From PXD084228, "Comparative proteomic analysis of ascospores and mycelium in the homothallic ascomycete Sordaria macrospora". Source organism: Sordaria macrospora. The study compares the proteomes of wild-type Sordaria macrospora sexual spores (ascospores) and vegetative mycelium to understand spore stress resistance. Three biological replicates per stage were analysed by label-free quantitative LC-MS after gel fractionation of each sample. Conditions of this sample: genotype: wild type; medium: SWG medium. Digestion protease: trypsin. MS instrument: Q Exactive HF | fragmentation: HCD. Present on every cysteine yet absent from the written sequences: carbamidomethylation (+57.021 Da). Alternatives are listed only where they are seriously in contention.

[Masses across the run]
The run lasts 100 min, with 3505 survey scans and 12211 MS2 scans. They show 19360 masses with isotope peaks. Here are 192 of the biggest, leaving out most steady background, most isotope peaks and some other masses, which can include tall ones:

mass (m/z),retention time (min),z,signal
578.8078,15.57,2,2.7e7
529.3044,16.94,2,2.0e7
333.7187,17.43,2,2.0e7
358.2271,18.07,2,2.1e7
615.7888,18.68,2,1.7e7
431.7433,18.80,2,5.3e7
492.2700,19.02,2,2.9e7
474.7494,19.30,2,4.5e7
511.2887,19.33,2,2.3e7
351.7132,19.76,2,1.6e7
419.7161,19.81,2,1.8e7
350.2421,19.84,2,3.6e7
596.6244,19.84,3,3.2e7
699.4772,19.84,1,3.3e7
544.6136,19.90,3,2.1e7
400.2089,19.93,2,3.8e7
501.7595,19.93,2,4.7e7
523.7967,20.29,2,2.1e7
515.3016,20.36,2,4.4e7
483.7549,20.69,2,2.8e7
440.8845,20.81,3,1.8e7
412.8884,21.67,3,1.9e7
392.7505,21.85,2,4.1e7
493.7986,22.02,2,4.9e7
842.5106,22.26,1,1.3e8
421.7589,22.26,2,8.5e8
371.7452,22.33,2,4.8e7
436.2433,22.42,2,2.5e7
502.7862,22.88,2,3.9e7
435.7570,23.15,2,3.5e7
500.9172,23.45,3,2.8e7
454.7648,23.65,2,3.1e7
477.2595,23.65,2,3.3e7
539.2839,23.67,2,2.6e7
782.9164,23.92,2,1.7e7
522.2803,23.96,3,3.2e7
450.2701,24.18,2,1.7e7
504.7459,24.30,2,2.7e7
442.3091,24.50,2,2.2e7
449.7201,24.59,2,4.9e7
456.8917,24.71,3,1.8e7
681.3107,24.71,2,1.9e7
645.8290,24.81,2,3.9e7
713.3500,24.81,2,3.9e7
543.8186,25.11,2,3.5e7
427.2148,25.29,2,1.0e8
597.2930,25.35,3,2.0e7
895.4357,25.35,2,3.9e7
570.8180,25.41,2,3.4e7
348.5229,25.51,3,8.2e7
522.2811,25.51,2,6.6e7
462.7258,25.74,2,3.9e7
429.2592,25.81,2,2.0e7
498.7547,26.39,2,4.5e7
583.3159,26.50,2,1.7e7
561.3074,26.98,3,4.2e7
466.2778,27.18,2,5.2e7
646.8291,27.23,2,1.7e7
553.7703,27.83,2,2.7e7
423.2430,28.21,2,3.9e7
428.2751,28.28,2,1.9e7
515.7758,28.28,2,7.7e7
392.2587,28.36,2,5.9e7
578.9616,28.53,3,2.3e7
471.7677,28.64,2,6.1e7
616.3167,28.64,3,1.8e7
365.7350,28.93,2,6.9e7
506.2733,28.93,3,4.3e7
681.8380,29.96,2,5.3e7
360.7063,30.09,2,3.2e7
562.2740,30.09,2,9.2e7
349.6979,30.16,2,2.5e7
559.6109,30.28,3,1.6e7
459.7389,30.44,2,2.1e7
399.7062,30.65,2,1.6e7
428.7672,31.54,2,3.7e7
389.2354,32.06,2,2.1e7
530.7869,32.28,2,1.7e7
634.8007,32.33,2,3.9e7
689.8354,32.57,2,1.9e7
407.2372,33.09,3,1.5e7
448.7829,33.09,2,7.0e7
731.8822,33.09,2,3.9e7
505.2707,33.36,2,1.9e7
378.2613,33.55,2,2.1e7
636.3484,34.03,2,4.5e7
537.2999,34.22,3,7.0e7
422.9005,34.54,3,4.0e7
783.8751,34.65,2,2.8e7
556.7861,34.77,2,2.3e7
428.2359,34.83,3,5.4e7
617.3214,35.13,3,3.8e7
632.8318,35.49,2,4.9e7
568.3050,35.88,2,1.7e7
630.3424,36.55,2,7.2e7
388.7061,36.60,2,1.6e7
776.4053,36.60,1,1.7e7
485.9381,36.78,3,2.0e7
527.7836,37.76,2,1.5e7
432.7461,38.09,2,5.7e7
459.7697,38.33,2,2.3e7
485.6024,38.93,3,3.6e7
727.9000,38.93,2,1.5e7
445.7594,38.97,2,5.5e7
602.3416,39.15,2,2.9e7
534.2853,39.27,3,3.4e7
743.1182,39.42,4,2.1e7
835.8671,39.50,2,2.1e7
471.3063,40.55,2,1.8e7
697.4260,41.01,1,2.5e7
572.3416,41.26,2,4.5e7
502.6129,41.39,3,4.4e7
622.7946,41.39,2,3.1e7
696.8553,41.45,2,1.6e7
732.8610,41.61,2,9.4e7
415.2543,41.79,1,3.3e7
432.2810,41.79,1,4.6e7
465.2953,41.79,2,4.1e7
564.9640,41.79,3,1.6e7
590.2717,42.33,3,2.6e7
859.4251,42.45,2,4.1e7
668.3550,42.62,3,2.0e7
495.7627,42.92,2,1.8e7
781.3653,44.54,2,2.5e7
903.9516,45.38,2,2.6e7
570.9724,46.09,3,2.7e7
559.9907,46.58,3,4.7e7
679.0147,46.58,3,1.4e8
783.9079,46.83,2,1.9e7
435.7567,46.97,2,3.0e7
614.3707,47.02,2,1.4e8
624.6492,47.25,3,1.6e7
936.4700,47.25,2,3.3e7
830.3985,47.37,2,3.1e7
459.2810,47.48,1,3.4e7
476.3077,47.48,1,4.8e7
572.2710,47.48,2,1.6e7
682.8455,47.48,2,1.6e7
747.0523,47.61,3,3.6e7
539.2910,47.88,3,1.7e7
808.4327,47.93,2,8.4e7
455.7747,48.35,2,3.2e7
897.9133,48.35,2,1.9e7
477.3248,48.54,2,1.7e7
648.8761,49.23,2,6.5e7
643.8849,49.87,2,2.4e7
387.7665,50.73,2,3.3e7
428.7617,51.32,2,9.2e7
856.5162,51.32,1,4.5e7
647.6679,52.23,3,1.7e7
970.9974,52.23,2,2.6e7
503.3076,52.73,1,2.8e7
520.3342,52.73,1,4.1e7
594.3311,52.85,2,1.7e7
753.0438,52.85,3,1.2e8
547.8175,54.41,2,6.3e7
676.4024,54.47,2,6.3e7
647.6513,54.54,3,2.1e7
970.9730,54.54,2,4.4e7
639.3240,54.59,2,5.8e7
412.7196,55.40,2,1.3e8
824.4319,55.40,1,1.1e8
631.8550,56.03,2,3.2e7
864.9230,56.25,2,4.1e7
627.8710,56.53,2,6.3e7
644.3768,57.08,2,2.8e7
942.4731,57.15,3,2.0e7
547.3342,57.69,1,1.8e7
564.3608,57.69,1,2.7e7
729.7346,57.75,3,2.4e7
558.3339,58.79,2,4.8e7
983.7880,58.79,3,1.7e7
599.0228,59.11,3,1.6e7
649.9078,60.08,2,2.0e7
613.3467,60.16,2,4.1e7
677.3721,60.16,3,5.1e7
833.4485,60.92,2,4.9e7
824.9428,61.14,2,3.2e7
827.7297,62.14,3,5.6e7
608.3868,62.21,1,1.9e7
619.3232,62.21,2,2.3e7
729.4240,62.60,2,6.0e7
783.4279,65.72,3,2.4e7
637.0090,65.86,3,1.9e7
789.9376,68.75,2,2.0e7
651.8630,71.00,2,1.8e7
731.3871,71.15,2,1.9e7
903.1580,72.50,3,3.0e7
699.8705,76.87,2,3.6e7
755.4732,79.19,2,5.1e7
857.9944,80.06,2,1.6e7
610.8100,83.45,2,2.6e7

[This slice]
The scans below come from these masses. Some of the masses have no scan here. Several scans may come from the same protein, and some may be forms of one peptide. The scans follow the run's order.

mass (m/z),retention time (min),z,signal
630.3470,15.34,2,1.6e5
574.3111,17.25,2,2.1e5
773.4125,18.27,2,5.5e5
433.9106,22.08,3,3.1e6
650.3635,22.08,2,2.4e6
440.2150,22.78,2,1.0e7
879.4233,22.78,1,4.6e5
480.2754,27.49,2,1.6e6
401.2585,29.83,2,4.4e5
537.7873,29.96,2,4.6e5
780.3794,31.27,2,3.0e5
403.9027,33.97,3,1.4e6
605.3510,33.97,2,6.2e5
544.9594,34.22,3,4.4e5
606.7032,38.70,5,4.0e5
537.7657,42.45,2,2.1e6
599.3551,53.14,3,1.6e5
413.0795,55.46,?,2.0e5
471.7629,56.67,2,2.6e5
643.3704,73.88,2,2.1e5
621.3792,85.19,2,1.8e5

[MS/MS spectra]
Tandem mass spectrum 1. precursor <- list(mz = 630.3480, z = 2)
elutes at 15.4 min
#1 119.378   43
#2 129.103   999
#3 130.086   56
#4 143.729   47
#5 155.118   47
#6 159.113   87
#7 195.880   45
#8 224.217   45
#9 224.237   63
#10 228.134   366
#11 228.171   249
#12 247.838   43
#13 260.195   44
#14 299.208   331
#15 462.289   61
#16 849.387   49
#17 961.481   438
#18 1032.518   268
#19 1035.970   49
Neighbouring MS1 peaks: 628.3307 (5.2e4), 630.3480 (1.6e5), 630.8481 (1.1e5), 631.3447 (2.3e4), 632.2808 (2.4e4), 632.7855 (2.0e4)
Plausible peptides:
#1 VKAPGDTETTLK (prob. 0.90)
Protein: CMP/dCMP-type deaminase domain-containing protein (SMACR_00718, A0A8S9A6B5)
Peak assignments: 260.195 [y2]; 462.289 [y4]; 961.481 [y9]; 1032.518 [y10]; 228.171 [b2]; 299.208 [b3]; 129.103 [y1-18]; 130.086 [y1-17]

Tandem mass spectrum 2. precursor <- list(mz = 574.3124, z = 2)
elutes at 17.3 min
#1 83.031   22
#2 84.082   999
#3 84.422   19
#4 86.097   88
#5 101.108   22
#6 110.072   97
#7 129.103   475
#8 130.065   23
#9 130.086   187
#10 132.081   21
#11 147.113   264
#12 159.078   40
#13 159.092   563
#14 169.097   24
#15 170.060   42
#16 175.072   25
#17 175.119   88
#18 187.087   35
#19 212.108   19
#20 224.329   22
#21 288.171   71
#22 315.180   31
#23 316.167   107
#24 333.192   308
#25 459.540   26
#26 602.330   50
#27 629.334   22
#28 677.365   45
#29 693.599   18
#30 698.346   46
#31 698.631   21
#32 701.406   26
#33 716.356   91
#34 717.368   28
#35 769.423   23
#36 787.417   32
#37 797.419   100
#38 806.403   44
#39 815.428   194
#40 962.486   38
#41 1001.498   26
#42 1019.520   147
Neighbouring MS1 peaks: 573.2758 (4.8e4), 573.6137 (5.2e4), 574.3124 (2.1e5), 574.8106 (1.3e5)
Plausible peptides:
#1 KGGVESASVWK (prob. 0.99)
Protein: CMP/dCMP-type deaminase domain-containing protein (SMACR_00718, A0A8S9A6B5)
Peak assignments: 147.113 [y1]; 333.192 [y2]; 677.365 [y6]; 806.403 [y7]; 962.486 [y9]; 1019.520 [y10]; 629.334 [b7]; 716.356 [b8]; 815.428 [b9]; 1001.498 [b10]; 129.103 [y1-18]; 130.086 [y1-17]; 315.180 [y2-18]; 316.167 [y2-17]; 169.097 [b2-17]; 698.346 [b8-18]; 797.419 [b9-18]; 101.108 [a1]; 159.078 [int(SA)]; 84.082 [K-17 immonium]; 159.092 [W immonium]

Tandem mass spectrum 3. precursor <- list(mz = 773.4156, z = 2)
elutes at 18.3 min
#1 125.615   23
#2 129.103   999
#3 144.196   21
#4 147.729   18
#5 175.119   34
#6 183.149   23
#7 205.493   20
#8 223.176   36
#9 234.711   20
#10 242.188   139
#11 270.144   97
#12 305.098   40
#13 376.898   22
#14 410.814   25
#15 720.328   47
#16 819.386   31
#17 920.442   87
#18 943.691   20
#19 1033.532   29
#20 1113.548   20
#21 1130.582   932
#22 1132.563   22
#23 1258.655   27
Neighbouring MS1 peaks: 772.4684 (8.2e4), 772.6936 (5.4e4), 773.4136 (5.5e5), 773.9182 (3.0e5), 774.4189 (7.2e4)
Plausible peptides:
#1 SSLKPLTVSTNNER (prob. 0.99)
Protein: CMP/dCMP-type deaminase domain-containing protein (SMACR_00718, A0A8S9A6B5)
Peak assignments: 175.119 [y1]; 720.328 [y6]; 819.386 [y7]; 920.442 [y8]; 1033.532 [y9]; 1130.582 [y10]; 1258.655 [y11]; 1113.548 [y10-17]; 270.144 [b3-18]; 242.188 [int(LK)]

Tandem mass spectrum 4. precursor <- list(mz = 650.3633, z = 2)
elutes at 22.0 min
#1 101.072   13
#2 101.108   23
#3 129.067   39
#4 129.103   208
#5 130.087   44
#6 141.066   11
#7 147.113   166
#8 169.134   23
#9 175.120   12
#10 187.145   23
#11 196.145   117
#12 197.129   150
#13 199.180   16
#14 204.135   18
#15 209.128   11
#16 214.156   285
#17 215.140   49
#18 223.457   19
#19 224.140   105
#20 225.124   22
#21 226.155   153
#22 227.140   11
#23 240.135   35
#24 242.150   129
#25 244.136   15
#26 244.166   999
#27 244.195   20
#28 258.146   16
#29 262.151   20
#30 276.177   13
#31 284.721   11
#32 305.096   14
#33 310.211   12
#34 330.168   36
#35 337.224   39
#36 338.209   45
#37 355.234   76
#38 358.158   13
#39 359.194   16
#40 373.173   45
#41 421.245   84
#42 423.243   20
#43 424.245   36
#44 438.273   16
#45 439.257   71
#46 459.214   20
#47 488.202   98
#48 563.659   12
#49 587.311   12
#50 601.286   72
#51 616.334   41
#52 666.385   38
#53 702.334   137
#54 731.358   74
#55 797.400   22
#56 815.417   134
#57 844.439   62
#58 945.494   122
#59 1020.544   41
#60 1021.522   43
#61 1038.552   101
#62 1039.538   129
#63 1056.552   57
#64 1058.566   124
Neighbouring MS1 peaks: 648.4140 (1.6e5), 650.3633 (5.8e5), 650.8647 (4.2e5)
Plausible peptides:
#1 QLLTLDEKDPK (prob. 0.99)
Protein: 40S ribosomal protein S9 (SMACR_05394, A0A8S8ZKU2)
Peak assignments: 147.113 [y1]; 244.166 [y2]; 359.194 [y3]; 616.334 [y5]; 731.358 [y6]; 844.439 [y7]; 945.494 [y8]; 1058.566 [y9]; 242.150 [b2]; 355.234 [b3]; 1056.552 [b9]; 129.103 [y1-18]; 130.087 [y1-17]; 226.155 [y2-18]; 227.140 [y2-17]; 224.140 [b2-18]; 225.124 [b2-17]; 337.224 [b3-18]; 338.209 [b3-17]; 438.273 [b4-18]; 439.257 [b4-17]; 666.385 [b6-18]; 1038.552 [b9-18]; 1039.538 [b9-17]; 101.072 [a1]; 214.156 [a2]; 187.145 [int(LT-28)]; 197.129 [int(LT-18)]; 215.140 [int(LT)]; 240.135 [int(EK-18)]; 258.146 [int(EK)]; 330.168 [int(TLD)]; 373.173 [int(DEK)]; 488.202 [int(DEKD)]; 101.108 [K immonium]

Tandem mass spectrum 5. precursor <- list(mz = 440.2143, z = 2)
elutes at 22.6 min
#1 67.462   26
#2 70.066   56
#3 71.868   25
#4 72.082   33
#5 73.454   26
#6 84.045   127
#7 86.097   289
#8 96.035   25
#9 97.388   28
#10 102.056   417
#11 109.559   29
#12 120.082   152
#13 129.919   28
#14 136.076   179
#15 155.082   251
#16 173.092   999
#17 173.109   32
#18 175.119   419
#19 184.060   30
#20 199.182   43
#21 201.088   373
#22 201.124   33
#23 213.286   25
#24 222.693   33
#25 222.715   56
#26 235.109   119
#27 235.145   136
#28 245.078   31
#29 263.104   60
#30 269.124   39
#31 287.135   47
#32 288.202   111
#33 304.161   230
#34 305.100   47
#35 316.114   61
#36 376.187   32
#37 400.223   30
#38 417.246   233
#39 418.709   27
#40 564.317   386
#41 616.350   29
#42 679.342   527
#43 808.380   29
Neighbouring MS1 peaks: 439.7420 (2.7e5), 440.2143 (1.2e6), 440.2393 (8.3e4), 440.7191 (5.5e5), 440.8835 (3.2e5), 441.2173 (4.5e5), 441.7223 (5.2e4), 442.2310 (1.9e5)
Plausible peptides:
#1 AEDFLER (prob. 0.99)
Protein: 40S ribosomal protein S9 (SMACR_05394, A0A8S8ZKU2)
Peak assignments: 175.119 [y1]; 304.161 [y2]; 417.246 [y3]; 564.317 [y4]; 679.342 [y5]; 808.380 [y6]; 201.088 [b2]; 316.114 [b3]; 287.135 [y2-17]; 400.223 [y3-17]; 173.092 [a2]; 235.109 [int(DF-28)]; 245.078 [int(ED)]; 263.104 [int(DF)]; 376.187 [int(DFL)]; 84.045 [E-18 immonium]; 86.097 [L/I immonium]; 102.056 [E immonium]; 120.082 [F immonium]

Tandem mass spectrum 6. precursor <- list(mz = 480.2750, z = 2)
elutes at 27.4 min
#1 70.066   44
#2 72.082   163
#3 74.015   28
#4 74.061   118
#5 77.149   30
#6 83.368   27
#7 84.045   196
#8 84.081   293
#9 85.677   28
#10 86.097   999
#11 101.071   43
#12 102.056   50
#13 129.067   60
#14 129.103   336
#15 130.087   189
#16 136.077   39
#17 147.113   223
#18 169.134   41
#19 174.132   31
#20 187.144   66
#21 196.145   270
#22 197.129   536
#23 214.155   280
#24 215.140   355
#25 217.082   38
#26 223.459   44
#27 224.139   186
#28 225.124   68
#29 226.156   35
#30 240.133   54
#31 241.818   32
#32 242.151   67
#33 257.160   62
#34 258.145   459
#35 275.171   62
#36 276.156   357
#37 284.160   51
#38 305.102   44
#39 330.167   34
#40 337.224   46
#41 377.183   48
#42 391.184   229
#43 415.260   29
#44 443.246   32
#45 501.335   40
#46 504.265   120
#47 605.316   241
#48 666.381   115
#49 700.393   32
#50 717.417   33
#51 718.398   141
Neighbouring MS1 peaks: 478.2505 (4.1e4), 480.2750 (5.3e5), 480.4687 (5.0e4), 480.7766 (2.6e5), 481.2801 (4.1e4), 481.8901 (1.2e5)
Relative to scan 4, this peptide measures about 340.18 Da lighter. The peaks in common include that scan's b2 and y1. Shifted by that mass: scan 4's y5 to 276.156 (y2 here), y6 to 391.184 (y3 here), y7 to 504.265 (y4 here), y8 to 605.316 (y5 here), y9 to 718.398 (y6 here).
Plausible peptides:
#1 QLLTLDEK (prob. 0.99)
Protein: 40S ribosomal protein S9 (SMACR_05394, A0A8S8ZKU2)
Peak assignments: 147.113 [y1]; 276.156 [y2]; 391.184 [y3]; 504.265 [y4]; 605.316 [y5]; 718.398 [y6]; 242.151 [b2]; 129.103 [y1-18]; 130.087 [y1-17]; 258.145 [y2-18]; 700.393 [y6-18]; 224.139 [b2-18]; 225.124 [b2-17]; 337.224 [b3-18]; 666.381 [b6-18]; 101.071 [a1]; 214.155 [a2]; 187.144 [int(LT-28)]; 197.129 [int(LT-18)]; 215.140 [int(LT)]; 330.167 [int(TLD)]; 74.061 [T immonium]; 84.045 [E-18 immonium]; 84.081 [K-17 immonium]; 86.097 [L/I immonium]; 102.056 [E immonium]

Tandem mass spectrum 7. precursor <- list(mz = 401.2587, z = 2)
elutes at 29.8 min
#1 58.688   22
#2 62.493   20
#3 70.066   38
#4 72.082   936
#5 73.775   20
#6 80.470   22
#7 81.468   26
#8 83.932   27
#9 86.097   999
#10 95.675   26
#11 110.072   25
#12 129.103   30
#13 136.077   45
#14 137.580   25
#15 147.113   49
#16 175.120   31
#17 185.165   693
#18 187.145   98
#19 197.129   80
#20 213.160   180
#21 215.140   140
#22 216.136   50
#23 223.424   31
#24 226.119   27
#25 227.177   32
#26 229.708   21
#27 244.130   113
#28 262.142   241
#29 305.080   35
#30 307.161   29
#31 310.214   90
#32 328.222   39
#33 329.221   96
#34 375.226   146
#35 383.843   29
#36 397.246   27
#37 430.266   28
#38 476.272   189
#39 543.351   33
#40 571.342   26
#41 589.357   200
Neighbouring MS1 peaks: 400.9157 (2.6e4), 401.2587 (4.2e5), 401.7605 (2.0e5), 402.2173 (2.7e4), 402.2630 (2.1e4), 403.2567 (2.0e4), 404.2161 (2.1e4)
Plausible peptides:
#1 VLLTLS[Formyl]K (prob. 0.90)
Protein: 40S ribosomal protein S9 (SMACR_05394, A0A8S8ZKU2)
Peak assignments: 147.113 [y1]; 262.142 [y2]; 375.226 [y3]; 476.272 [y4]; 589.357 [y5]; 213.160 [b2]; 129.103 [y1-18]; 244.130 [y2-18]; 571.342 [y5-18]; 185.165 [a2]; 187.145 [int(LT-28)]; 197.129 [int(LT-18)]; 215.140 [int(LT)]; 227.177 [int(LL)]; 310.214 [int(LLT-18)]; 328.222 [int(LLT)]; 72.082 [V immonium]; 86.097 [L/I immonium]

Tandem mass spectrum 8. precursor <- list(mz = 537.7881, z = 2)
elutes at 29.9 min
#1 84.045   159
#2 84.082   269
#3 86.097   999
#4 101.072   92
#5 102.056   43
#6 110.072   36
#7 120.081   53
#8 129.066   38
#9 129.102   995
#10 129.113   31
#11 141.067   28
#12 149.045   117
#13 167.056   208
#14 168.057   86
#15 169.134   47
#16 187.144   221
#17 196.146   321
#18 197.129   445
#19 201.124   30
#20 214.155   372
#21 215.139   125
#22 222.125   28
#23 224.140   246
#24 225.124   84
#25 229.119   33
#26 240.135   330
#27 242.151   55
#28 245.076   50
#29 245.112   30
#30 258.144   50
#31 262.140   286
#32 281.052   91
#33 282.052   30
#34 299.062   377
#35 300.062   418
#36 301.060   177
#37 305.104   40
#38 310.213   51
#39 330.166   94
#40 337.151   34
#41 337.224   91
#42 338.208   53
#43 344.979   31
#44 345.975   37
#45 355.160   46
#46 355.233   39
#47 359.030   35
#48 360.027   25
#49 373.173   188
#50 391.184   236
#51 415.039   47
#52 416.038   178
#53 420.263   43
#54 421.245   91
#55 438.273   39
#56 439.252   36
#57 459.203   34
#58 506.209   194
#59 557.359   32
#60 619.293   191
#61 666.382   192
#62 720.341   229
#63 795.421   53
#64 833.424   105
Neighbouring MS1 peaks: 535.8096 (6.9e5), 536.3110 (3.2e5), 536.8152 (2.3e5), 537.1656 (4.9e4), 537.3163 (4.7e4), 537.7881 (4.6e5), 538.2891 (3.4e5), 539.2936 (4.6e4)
Relative to scan 6, this peptide measures about 115.03 Da heavier. Shared peaks include scan 6's b2. Moved by the same mass: scan 6's y1 to 262.140 (y2 here), y2 to 391.184 (y3 here), y3 to 506.209 (y4 here), y4 to 619.293 (y5 here), y5 to 720.341 (y6 here).
Plausible peptides:
#1 QLLTLDEKD (prob. 0.99)
Protein: 40S ribosomal protein S9 (SMACR_05394, A0A8S8ZKU2)
Peak assignments: 262.140 [y2]; 391.184 [y3]; 506.209 [y4]; 619.293 [y5]; 720.341 [y6]; 833.424 [y7]; 242.151 [b2]; 355.233 [b3]; 245.112 [y2-17]; 373.173 [y3-18]; 224.140 [b2-18]; 225.124 [b2-17]; 337.224 [b3-18]; 338.208 [b3-17]; 438.273 [b4-18]; 439.252 [b4-17]; 666.382 [b6-18]; 795.421 [b7-18]; 101.072 [a1]; 214.155 [a2]; 187.144 [int(LT-28)]; 197.129 [int(LT-18)]; 201.124 [int(LD-28)]; 215.139 [int(LT)]; 229.119 [int(LD)]; 240.135 [int(EK-18)]; 245.076 [int(DE)]; 258.144 [int(EK)]; 330.166 [int(TLD)]; 84.045 [E-18 immonium]; 84.082 [K-17 immonium]; 86.097 [L/I immonium]; 102.056 [E immonium]

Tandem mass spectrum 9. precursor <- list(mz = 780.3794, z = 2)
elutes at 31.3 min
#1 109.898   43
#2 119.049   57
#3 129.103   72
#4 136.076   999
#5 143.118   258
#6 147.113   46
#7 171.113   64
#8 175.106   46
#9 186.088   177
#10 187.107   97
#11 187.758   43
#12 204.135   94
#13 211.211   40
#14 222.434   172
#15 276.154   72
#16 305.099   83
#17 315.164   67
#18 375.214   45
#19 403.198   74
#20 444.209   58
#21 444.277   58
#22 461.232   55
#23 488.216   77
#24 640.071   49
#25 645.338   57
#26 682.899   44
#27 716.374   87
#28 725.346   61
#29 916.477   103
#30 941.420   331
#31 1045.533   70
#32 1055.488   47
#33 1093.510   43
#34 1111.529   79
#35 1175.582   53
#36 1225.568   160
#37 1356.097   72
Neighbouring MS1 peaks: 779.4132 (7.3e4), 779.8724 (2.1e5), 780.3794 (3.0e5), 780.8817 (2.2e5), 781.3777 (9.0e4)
Plausible peptides:
#1 GLYNGLSETYQEGK selected as M+1 (prob. 0.99)
Protein: CMP/dCMP-type deaminase domain-containing protein (SMACR_00718, A0A8S9A6B5)
Peak assignments: 147.113 [y1]; 204.135 [y2]; 461.232 [y4]; 725.346 [y6]; 941.420 [y8]; 1111.529 [y10]; 1225.568 [y11]; 171.113 [b2]; 129.103 [y1-18]; 187.107 [y2-17]; 315.164 [y3-18]; 444.209 [y4-17]; 1093.510 [y10-18]; 488.216 [b5-17]; 143.118 [a2]; 136.076 [Y immonium]

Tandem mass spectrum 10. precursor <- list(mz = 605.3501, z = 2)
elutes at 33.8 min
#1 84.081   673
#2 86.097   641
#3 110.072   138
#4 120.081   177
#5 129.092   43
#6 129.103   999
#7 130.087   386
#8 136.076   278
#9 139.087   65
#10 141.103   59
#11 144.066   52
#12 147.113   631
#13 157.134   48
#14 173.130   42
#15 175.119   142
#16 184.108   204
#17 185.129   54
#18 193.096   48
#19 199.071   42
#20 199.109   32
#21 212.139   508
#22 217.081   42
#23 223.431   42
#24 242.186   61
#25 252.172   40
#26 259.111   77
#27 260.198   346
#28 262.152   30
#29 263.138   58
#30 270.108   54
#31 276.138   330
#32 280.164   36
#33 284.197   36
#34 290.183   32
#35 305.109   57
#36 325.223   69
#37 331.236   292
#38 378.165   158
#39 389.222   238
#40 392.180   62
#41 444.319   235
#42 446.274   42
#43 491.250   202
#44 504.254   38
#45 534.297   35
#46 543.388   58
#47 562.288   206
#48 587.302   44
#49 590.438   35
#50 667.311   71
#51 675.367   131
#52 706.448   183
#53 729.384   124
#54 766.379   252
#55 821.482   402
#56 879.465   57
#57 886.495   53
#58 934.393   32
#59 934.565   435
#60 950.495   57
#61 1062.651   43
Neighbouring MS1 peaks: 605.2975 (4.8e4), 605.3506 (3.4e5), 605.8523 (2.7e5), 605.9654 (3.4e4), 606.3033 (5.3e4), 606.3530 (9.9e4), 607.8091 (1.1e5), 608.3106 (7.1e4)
Plausible peptides:
#1 M[Oxidation]KLDYVLALK (prob. 0.99)
Protein: 40S ribosomal protein S9 (SMACR_05394, A0A8S8ZKU2)
Peak assignments: 147.113 [y1]; 260.198 [y2]; 331.236 [y3]; 444.319 [y4]; 543.388 [y5]; 706.448 [y6]; 821.482 [y7]; 934.565 [y8]; 1062.651 [y9]; 276.138 [b2]; 389.222 [b3]; 504.254 [b4]; 667.311 [b5]; 766.379 [b6]; 879.465 [b7]; 950.495 [b8]; 129.103 [y1-18]; 130.087 [y1-17]; 242.186 [y2-18]; 212.139 [b2-64]; 259.111 [b2-17]; 325.223 [b3-64]; 157.134 [int(LA-28)]; 185.129 [int(LA)]; 263.138 [int(YV)]; 284.197 [int(VLA)]; 378.165 [int(DYV)]; 392.180 [int(LDY)]; 491.250 [int(LDYV)]; 84.081 [K-17 immonium]; 86.097 [L/I immonium]; 136.076 [Y immonium]

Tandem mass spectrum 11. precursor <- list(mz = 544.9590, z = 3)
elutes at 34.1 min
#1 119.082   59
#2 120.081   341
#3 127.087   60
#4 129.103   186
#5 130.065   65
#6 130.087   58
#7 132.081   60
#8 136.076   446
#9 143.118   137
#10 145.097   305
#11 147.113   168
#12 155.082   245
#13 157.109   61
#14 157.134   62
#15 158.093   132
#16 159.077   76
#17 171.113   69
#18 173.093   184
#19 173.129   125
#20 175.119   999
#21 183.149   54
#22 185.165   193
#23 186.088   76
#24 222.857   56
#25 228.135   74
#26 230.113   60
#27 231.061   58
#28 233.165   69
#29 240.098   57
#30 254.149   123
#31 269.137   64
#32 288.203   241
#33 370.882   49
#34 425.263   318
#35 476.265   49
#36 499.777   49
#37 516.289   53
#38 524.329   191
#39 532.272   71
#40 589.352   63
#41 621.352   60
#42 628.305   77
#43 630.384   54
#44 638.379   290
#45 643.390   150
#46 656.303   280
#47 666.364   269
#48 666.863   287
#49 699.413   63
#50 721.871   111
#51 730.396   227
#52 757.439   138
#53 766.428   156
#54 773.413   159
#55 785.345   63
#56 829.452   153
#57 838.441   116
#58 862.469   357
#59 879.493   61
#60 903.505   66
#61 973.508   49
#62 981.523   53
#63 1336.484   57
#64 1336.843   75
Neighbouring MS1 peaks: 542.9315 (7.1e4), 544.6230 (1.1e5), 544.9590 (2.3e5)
Plausible peptides: no confident match

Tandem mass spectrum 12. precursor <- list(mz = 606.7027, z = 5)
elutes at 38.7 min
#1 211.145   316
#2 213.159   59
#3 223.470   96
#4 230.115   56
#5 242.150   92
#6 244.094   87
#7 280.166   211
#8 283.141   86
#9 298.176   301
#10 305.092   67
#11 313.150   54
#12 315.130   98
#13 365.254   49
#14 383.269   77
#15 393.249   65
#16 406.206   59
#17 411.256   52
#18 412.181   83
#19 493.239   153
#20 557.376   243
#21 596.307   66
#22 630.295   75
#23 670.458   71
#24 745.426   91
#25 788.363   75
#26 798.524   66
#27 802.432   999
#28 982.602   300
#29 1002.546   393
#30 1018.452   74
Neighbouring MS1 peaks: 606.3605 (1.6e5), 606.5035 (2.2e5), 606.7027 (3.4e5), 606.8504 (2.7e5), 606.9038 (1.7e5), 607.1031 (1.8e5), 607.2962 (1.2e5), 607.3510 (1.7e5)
Plausible peptides:
#1 FKEVLQLPANEALEFSGHTESAHSGSSR selected as M+1 (prob. 0.55)
Protein: Uncharacterized protein (SMACR_04973, A0A8S8ZAG3), if the peptide is right
Peak assignments: 406.206 [y4]; 493.239 [y5]; 630.295 [y6]; 788.363 [y8]; 1018.452 [y10]; 745.426 [b6]

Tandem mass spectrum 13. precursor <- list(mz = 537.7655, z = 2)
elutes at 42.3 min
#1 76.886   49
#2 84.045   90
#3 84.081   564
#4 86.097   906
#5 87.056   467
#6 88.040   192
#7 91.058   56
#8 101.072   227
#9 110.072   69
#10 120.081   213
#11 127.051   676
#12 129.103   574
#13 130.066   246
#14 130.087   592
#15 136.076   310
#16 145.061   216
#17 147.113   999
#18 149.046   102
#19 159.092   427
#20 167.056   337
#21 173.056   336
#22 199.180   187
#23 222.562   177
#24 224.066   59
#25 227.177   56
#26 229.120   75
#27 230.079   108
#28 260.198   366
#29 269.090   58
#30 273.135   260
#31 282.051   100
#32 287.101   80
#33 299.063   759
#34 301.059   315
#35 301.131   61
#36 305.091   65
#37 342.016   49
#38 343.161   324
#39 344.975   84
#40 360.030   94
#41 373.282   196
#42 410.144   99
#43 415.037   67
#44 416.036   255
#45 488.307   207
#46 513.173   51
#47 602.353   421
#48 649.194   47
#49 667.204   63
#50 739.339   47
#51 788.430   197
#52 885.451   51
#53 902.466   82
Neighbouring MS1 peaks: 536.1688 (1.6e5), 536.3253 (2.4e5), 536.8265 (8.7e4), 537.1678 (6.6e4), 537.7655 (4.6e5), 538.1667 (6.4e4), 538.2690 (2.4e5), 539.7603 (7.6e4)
Plausible peptides:
#1 GDNWNDLLK (prob. 0.99)
Protein: Uncharacterized protein (SMACR_04973, A0A8S8ZAG3)
Peak assignments: 147.113 [y1]; 260.198 [y2]; 373.282 [y3]; 488.307 [y4]; 602.353 [y5]; 788.430 [y6]; 902.466 [y7]; 173.056 [b2]; 287.101 [b3]; 129.103 [y1-18]; 130.087 [y1-17]; 885.451 [y7-17]; 269.090 [b3-18]; 145.061 [a2]; 199.180 [int(LL-28)]; 227.177 [int(LL)]; 229.120 [int(DL)]; 230.079 [int(DN)]; 273.135 [int(NW-28)]; 301.131 [int(NW)]; 343.161 [int(NDL)]; 84.081 [K-17 immonium]; 86.097 [L/I immonium]; 87.056 [N immonium]; 88.040 [D immonium]; 159.092 [W immonium]

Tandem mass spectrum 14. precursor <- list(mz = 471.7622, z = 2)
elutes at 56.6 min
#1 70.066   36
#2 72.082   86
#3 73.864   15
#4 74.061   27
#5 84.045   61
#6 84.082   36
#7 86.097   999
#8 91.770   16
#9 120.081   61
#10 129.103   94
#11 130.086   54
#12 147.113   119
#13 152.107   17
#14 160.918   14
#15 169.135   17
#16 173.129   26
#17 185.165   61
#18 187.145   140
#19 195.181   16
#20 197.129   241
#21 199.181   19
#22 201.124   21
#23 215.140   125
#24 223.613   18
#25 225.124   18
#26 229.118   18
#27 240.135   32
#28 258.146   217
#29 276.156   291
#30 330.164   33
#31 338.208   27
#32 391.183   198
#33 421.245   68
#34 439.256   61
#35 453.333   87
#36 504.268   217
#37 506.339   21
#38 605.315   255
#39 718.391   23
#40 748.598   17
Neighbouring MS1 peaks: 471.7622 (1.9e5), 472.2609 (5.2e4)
Compared with scan 6, the neutral mass is about 17.03 Da lighter. Recurring here: scan 6's y1, y2, y3, y4 and y5. Moved by the same mass: that scan's b2 to 225.124.
Plausible peptides:
#1 [Gln->pyro-Glu]-QLLTLDEK (prob. 0.99)
Protein: 40S ribosomal protein S9 (SMACR_05394, A0A8S8ZKU2)
Peak assignments: 147.113 [y1]; 276.156 [y2]; 391.183 [y3]; 504.268 [y4]; 605.315 [y5]; 225.124 [b2]; 338.208 [b3]; 439.256 [b4]; 129.103 [y1-18]; 130.086 [y1-17]; 258.146 [y2-18]; 421.245 [b4-18]; 84.045 [a1]; 197.129 [a2]; 187.145 [int(LT-28)]; 201.124 [int(LD-28)]; 215.140 [int(LT)]; 229.118 [int(LD)]; 330.164 [int(TLD)]; 74.061 [T immonium]; 84.082 [K-17 immonium]; 86.097 [L/I immonium]

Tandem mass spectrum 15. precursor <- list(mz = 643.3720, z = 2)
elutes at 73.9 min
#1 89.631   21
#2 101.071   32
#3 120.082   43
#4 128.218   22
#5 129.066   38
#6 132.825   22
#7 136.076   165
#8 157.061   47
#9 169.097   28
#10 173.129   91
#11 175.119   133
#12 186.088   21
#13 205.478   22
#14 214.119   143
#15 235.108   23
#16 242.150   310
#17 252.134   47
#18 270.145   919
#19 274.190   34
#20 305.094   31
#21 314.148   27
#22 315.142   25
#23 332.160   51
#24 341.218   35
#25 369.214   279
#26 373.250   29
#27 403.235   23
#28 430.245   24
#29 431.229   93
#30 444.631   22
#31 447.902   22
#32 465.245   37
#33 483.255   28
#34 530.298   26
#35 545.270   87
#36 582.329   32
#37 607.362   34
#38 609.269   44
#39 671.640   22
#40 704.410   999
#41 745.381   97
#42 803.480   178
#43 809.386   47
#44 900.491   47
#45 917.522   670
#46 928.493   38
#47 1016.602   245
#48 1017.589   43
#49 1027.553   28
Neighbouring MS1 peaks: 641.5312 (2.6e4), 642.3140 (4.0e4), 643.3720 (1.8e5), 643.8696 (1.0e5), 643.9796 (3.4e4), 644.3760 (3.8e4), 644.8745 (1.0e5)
Plausible peptides:
#1 [Formyl]-QIVNVPSFVVR (prob. 0.90)
Protein: 40S ribosomal protein S9 (SMACR_05394, A0A8S8ZKU2)
Peak assignments: 175.119 [y1]; 274.190 [y2]; 607.362 [y5]; 704.410 [y6]; 803.480 [y7]; 917.522 [y8]; 1016.602 [y9]; 157.061 [b1]; 270.145 [b2]; 369.214 [b3]; 483.255 [b4]; 582.329 [b5]; 900.491 [y8-17]; 252.134 [b2-18]; 465.245 [b4-18]; 129.066 [a1]; 242.150 [a2]; 341.218 [a3]; 214.119 [int(VN)]; 235.108 [int(SF)]; 314.148 [int(PSF-18)]; 332.160 [int(PSF)]; 431.229 [int(VPSF)]; 530.298 [int(PSFVV)]; 101.071 [Q immonium]; 120.082 [F immonium]

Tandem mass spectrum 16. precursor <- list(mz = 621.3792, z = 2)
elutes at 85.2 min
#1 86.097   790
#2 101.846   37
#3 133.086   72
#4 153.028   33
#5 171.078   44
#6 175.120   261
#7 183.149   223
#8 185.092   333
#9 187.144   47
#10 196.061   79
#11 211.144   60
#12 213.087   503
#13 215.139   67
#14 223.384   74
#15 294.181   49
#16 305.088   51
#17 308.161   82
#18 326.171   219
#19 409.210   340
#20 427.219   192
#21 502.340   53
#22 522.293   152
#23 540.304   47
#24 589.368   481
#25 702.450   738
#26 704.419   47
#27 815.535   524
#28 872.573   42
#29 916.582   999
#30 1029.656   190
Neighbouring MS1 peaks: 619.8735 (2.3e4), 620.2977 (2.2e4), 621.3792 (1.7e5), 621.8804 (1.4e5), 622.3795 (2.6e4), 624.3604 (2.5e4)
Plausible peptides:
#1 DPITLLSTILR (prob. 0.99)
Protein: CMP/dCMP-type deaminase domain-containing protein (SMACR_00718, A0A8S9A6B5)
Peak assignments: 175.120 [y1]; 502.340 [y4]; 589.368 [y5]; 702.450 [y6]; 815.535 [y7]; 916.582 [y8]; 213.087 [b2]; 326.171 [b3]; 427.219 [b4]; 540.304 [b5]; 308.161 [b3-18]; 409.210 [b4-18]; 522.293 [b5-18]; 185.092 [a2]; 183.149 [int(PI-28)]; 187.144 [int(IT-28)]; 211.144 [int(PI)]; 215.139 [int(IT)]; 86.097 [L/I immonium]

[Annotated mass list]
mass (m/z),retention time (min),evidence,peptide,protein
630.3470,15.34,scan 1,VKAPGDTETTLK,CMP/dCMP-type deaminase domain-containing protein (A0A8S9A6B5)
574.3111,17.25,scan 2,KGGVESASVWK,CMP/dCMP-type deaminase domain-containing protein (A0A8S9A6B5)
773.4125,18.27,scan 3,SSLKPLTVSTNNER,CMP/dCMP-type deaminase domain-containing protein (A0A8S9A6B5)
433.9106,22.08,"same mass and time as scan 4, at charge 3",QLLTLDEKDPK,40S ribosomal protein S9 (A0A8S8ZKU2)
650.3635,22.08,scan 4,QLLTLDEKDPK,40S ribosomal protein S9 (A0A8S8ZKU2)
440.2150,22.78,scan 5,AEDFLER,40S ribosomal protein S9 (A0A8S8ZKU2)
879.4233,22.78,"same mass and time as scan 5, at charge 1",AEDFLER,40S ribosomal protein S9 (A0A8S8ZKU2)
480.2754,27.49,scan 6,QLLTLDEK,40S ribosomal protein S9 (A0A8S8ZKU2)
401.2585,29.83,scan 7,VLLTLS[Formyl]K,40S ribosomal protein S9 (A0A8S8ZKU2)
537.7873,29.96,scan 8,QLLTLDEKD,40S ribosomal protein S9 (A0A8S8ZKU2)
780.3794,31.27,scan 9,GLYNGLSETYQEGK selected as M+1,CMP/dCMP-type deaminase domain-containing protein (A0A8S9A6B5)
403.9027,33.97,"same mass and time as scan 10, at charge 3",M[Oxidation]KLDYVLALK,40S ribosomal protein S9 (A0A8S8ZKU2)
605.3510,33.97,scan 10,M[Oxidation]KLDYVLALK,40S ribosomal protein S9 (A0A8S8ZKU2)
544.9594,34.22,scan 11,unlabelled,-
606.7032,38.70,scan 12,FKEVLQLPANEALEFSGHTESAHSGSSR selected as M+1 (uncertain),"Uncharacterized protein (A0A8S8ZAG3), if the peptide is right"
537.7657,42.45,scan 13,GDNWNDLLK,Uncharacterized protein (A0A8S8ZAG3)
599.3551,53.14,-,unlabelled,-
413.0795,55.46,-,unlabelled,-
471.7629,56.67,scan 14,[Gln->pyro-Glu]-QLLTLDEK,40S ribosomal protein S9 (A0A8S8ZKU2)
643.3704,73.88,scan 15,[Formyl]-QIVNVPSFVVR,40S ribosomal protein S9 (A0A8S8ZKU2)
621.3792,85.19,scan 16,DPITLLSTILR,CMP/dCMP-type deaminase domain-containing protein (A0A8S9A6B5)

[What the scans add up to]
- Scans 1, 2, 3, 9 and 16: 5 peptides of CMP/dCMP-type deaminase domain-containing protein (SMACR_00718, A0A8S9A6B5). These scans cover residues 19-29, 58-71, 166-177 and 227-251 of its 251 residues.
- Scans 4, 5, 6, 7, 8, 10, 14 and 15: 7 peptides of 40S ribosomal protein S9 (SMACR_05394, A0A8S8ZKU2). These scans cover residues 43-49, 56-66, 89-105 and 137-147 of its 190 residues.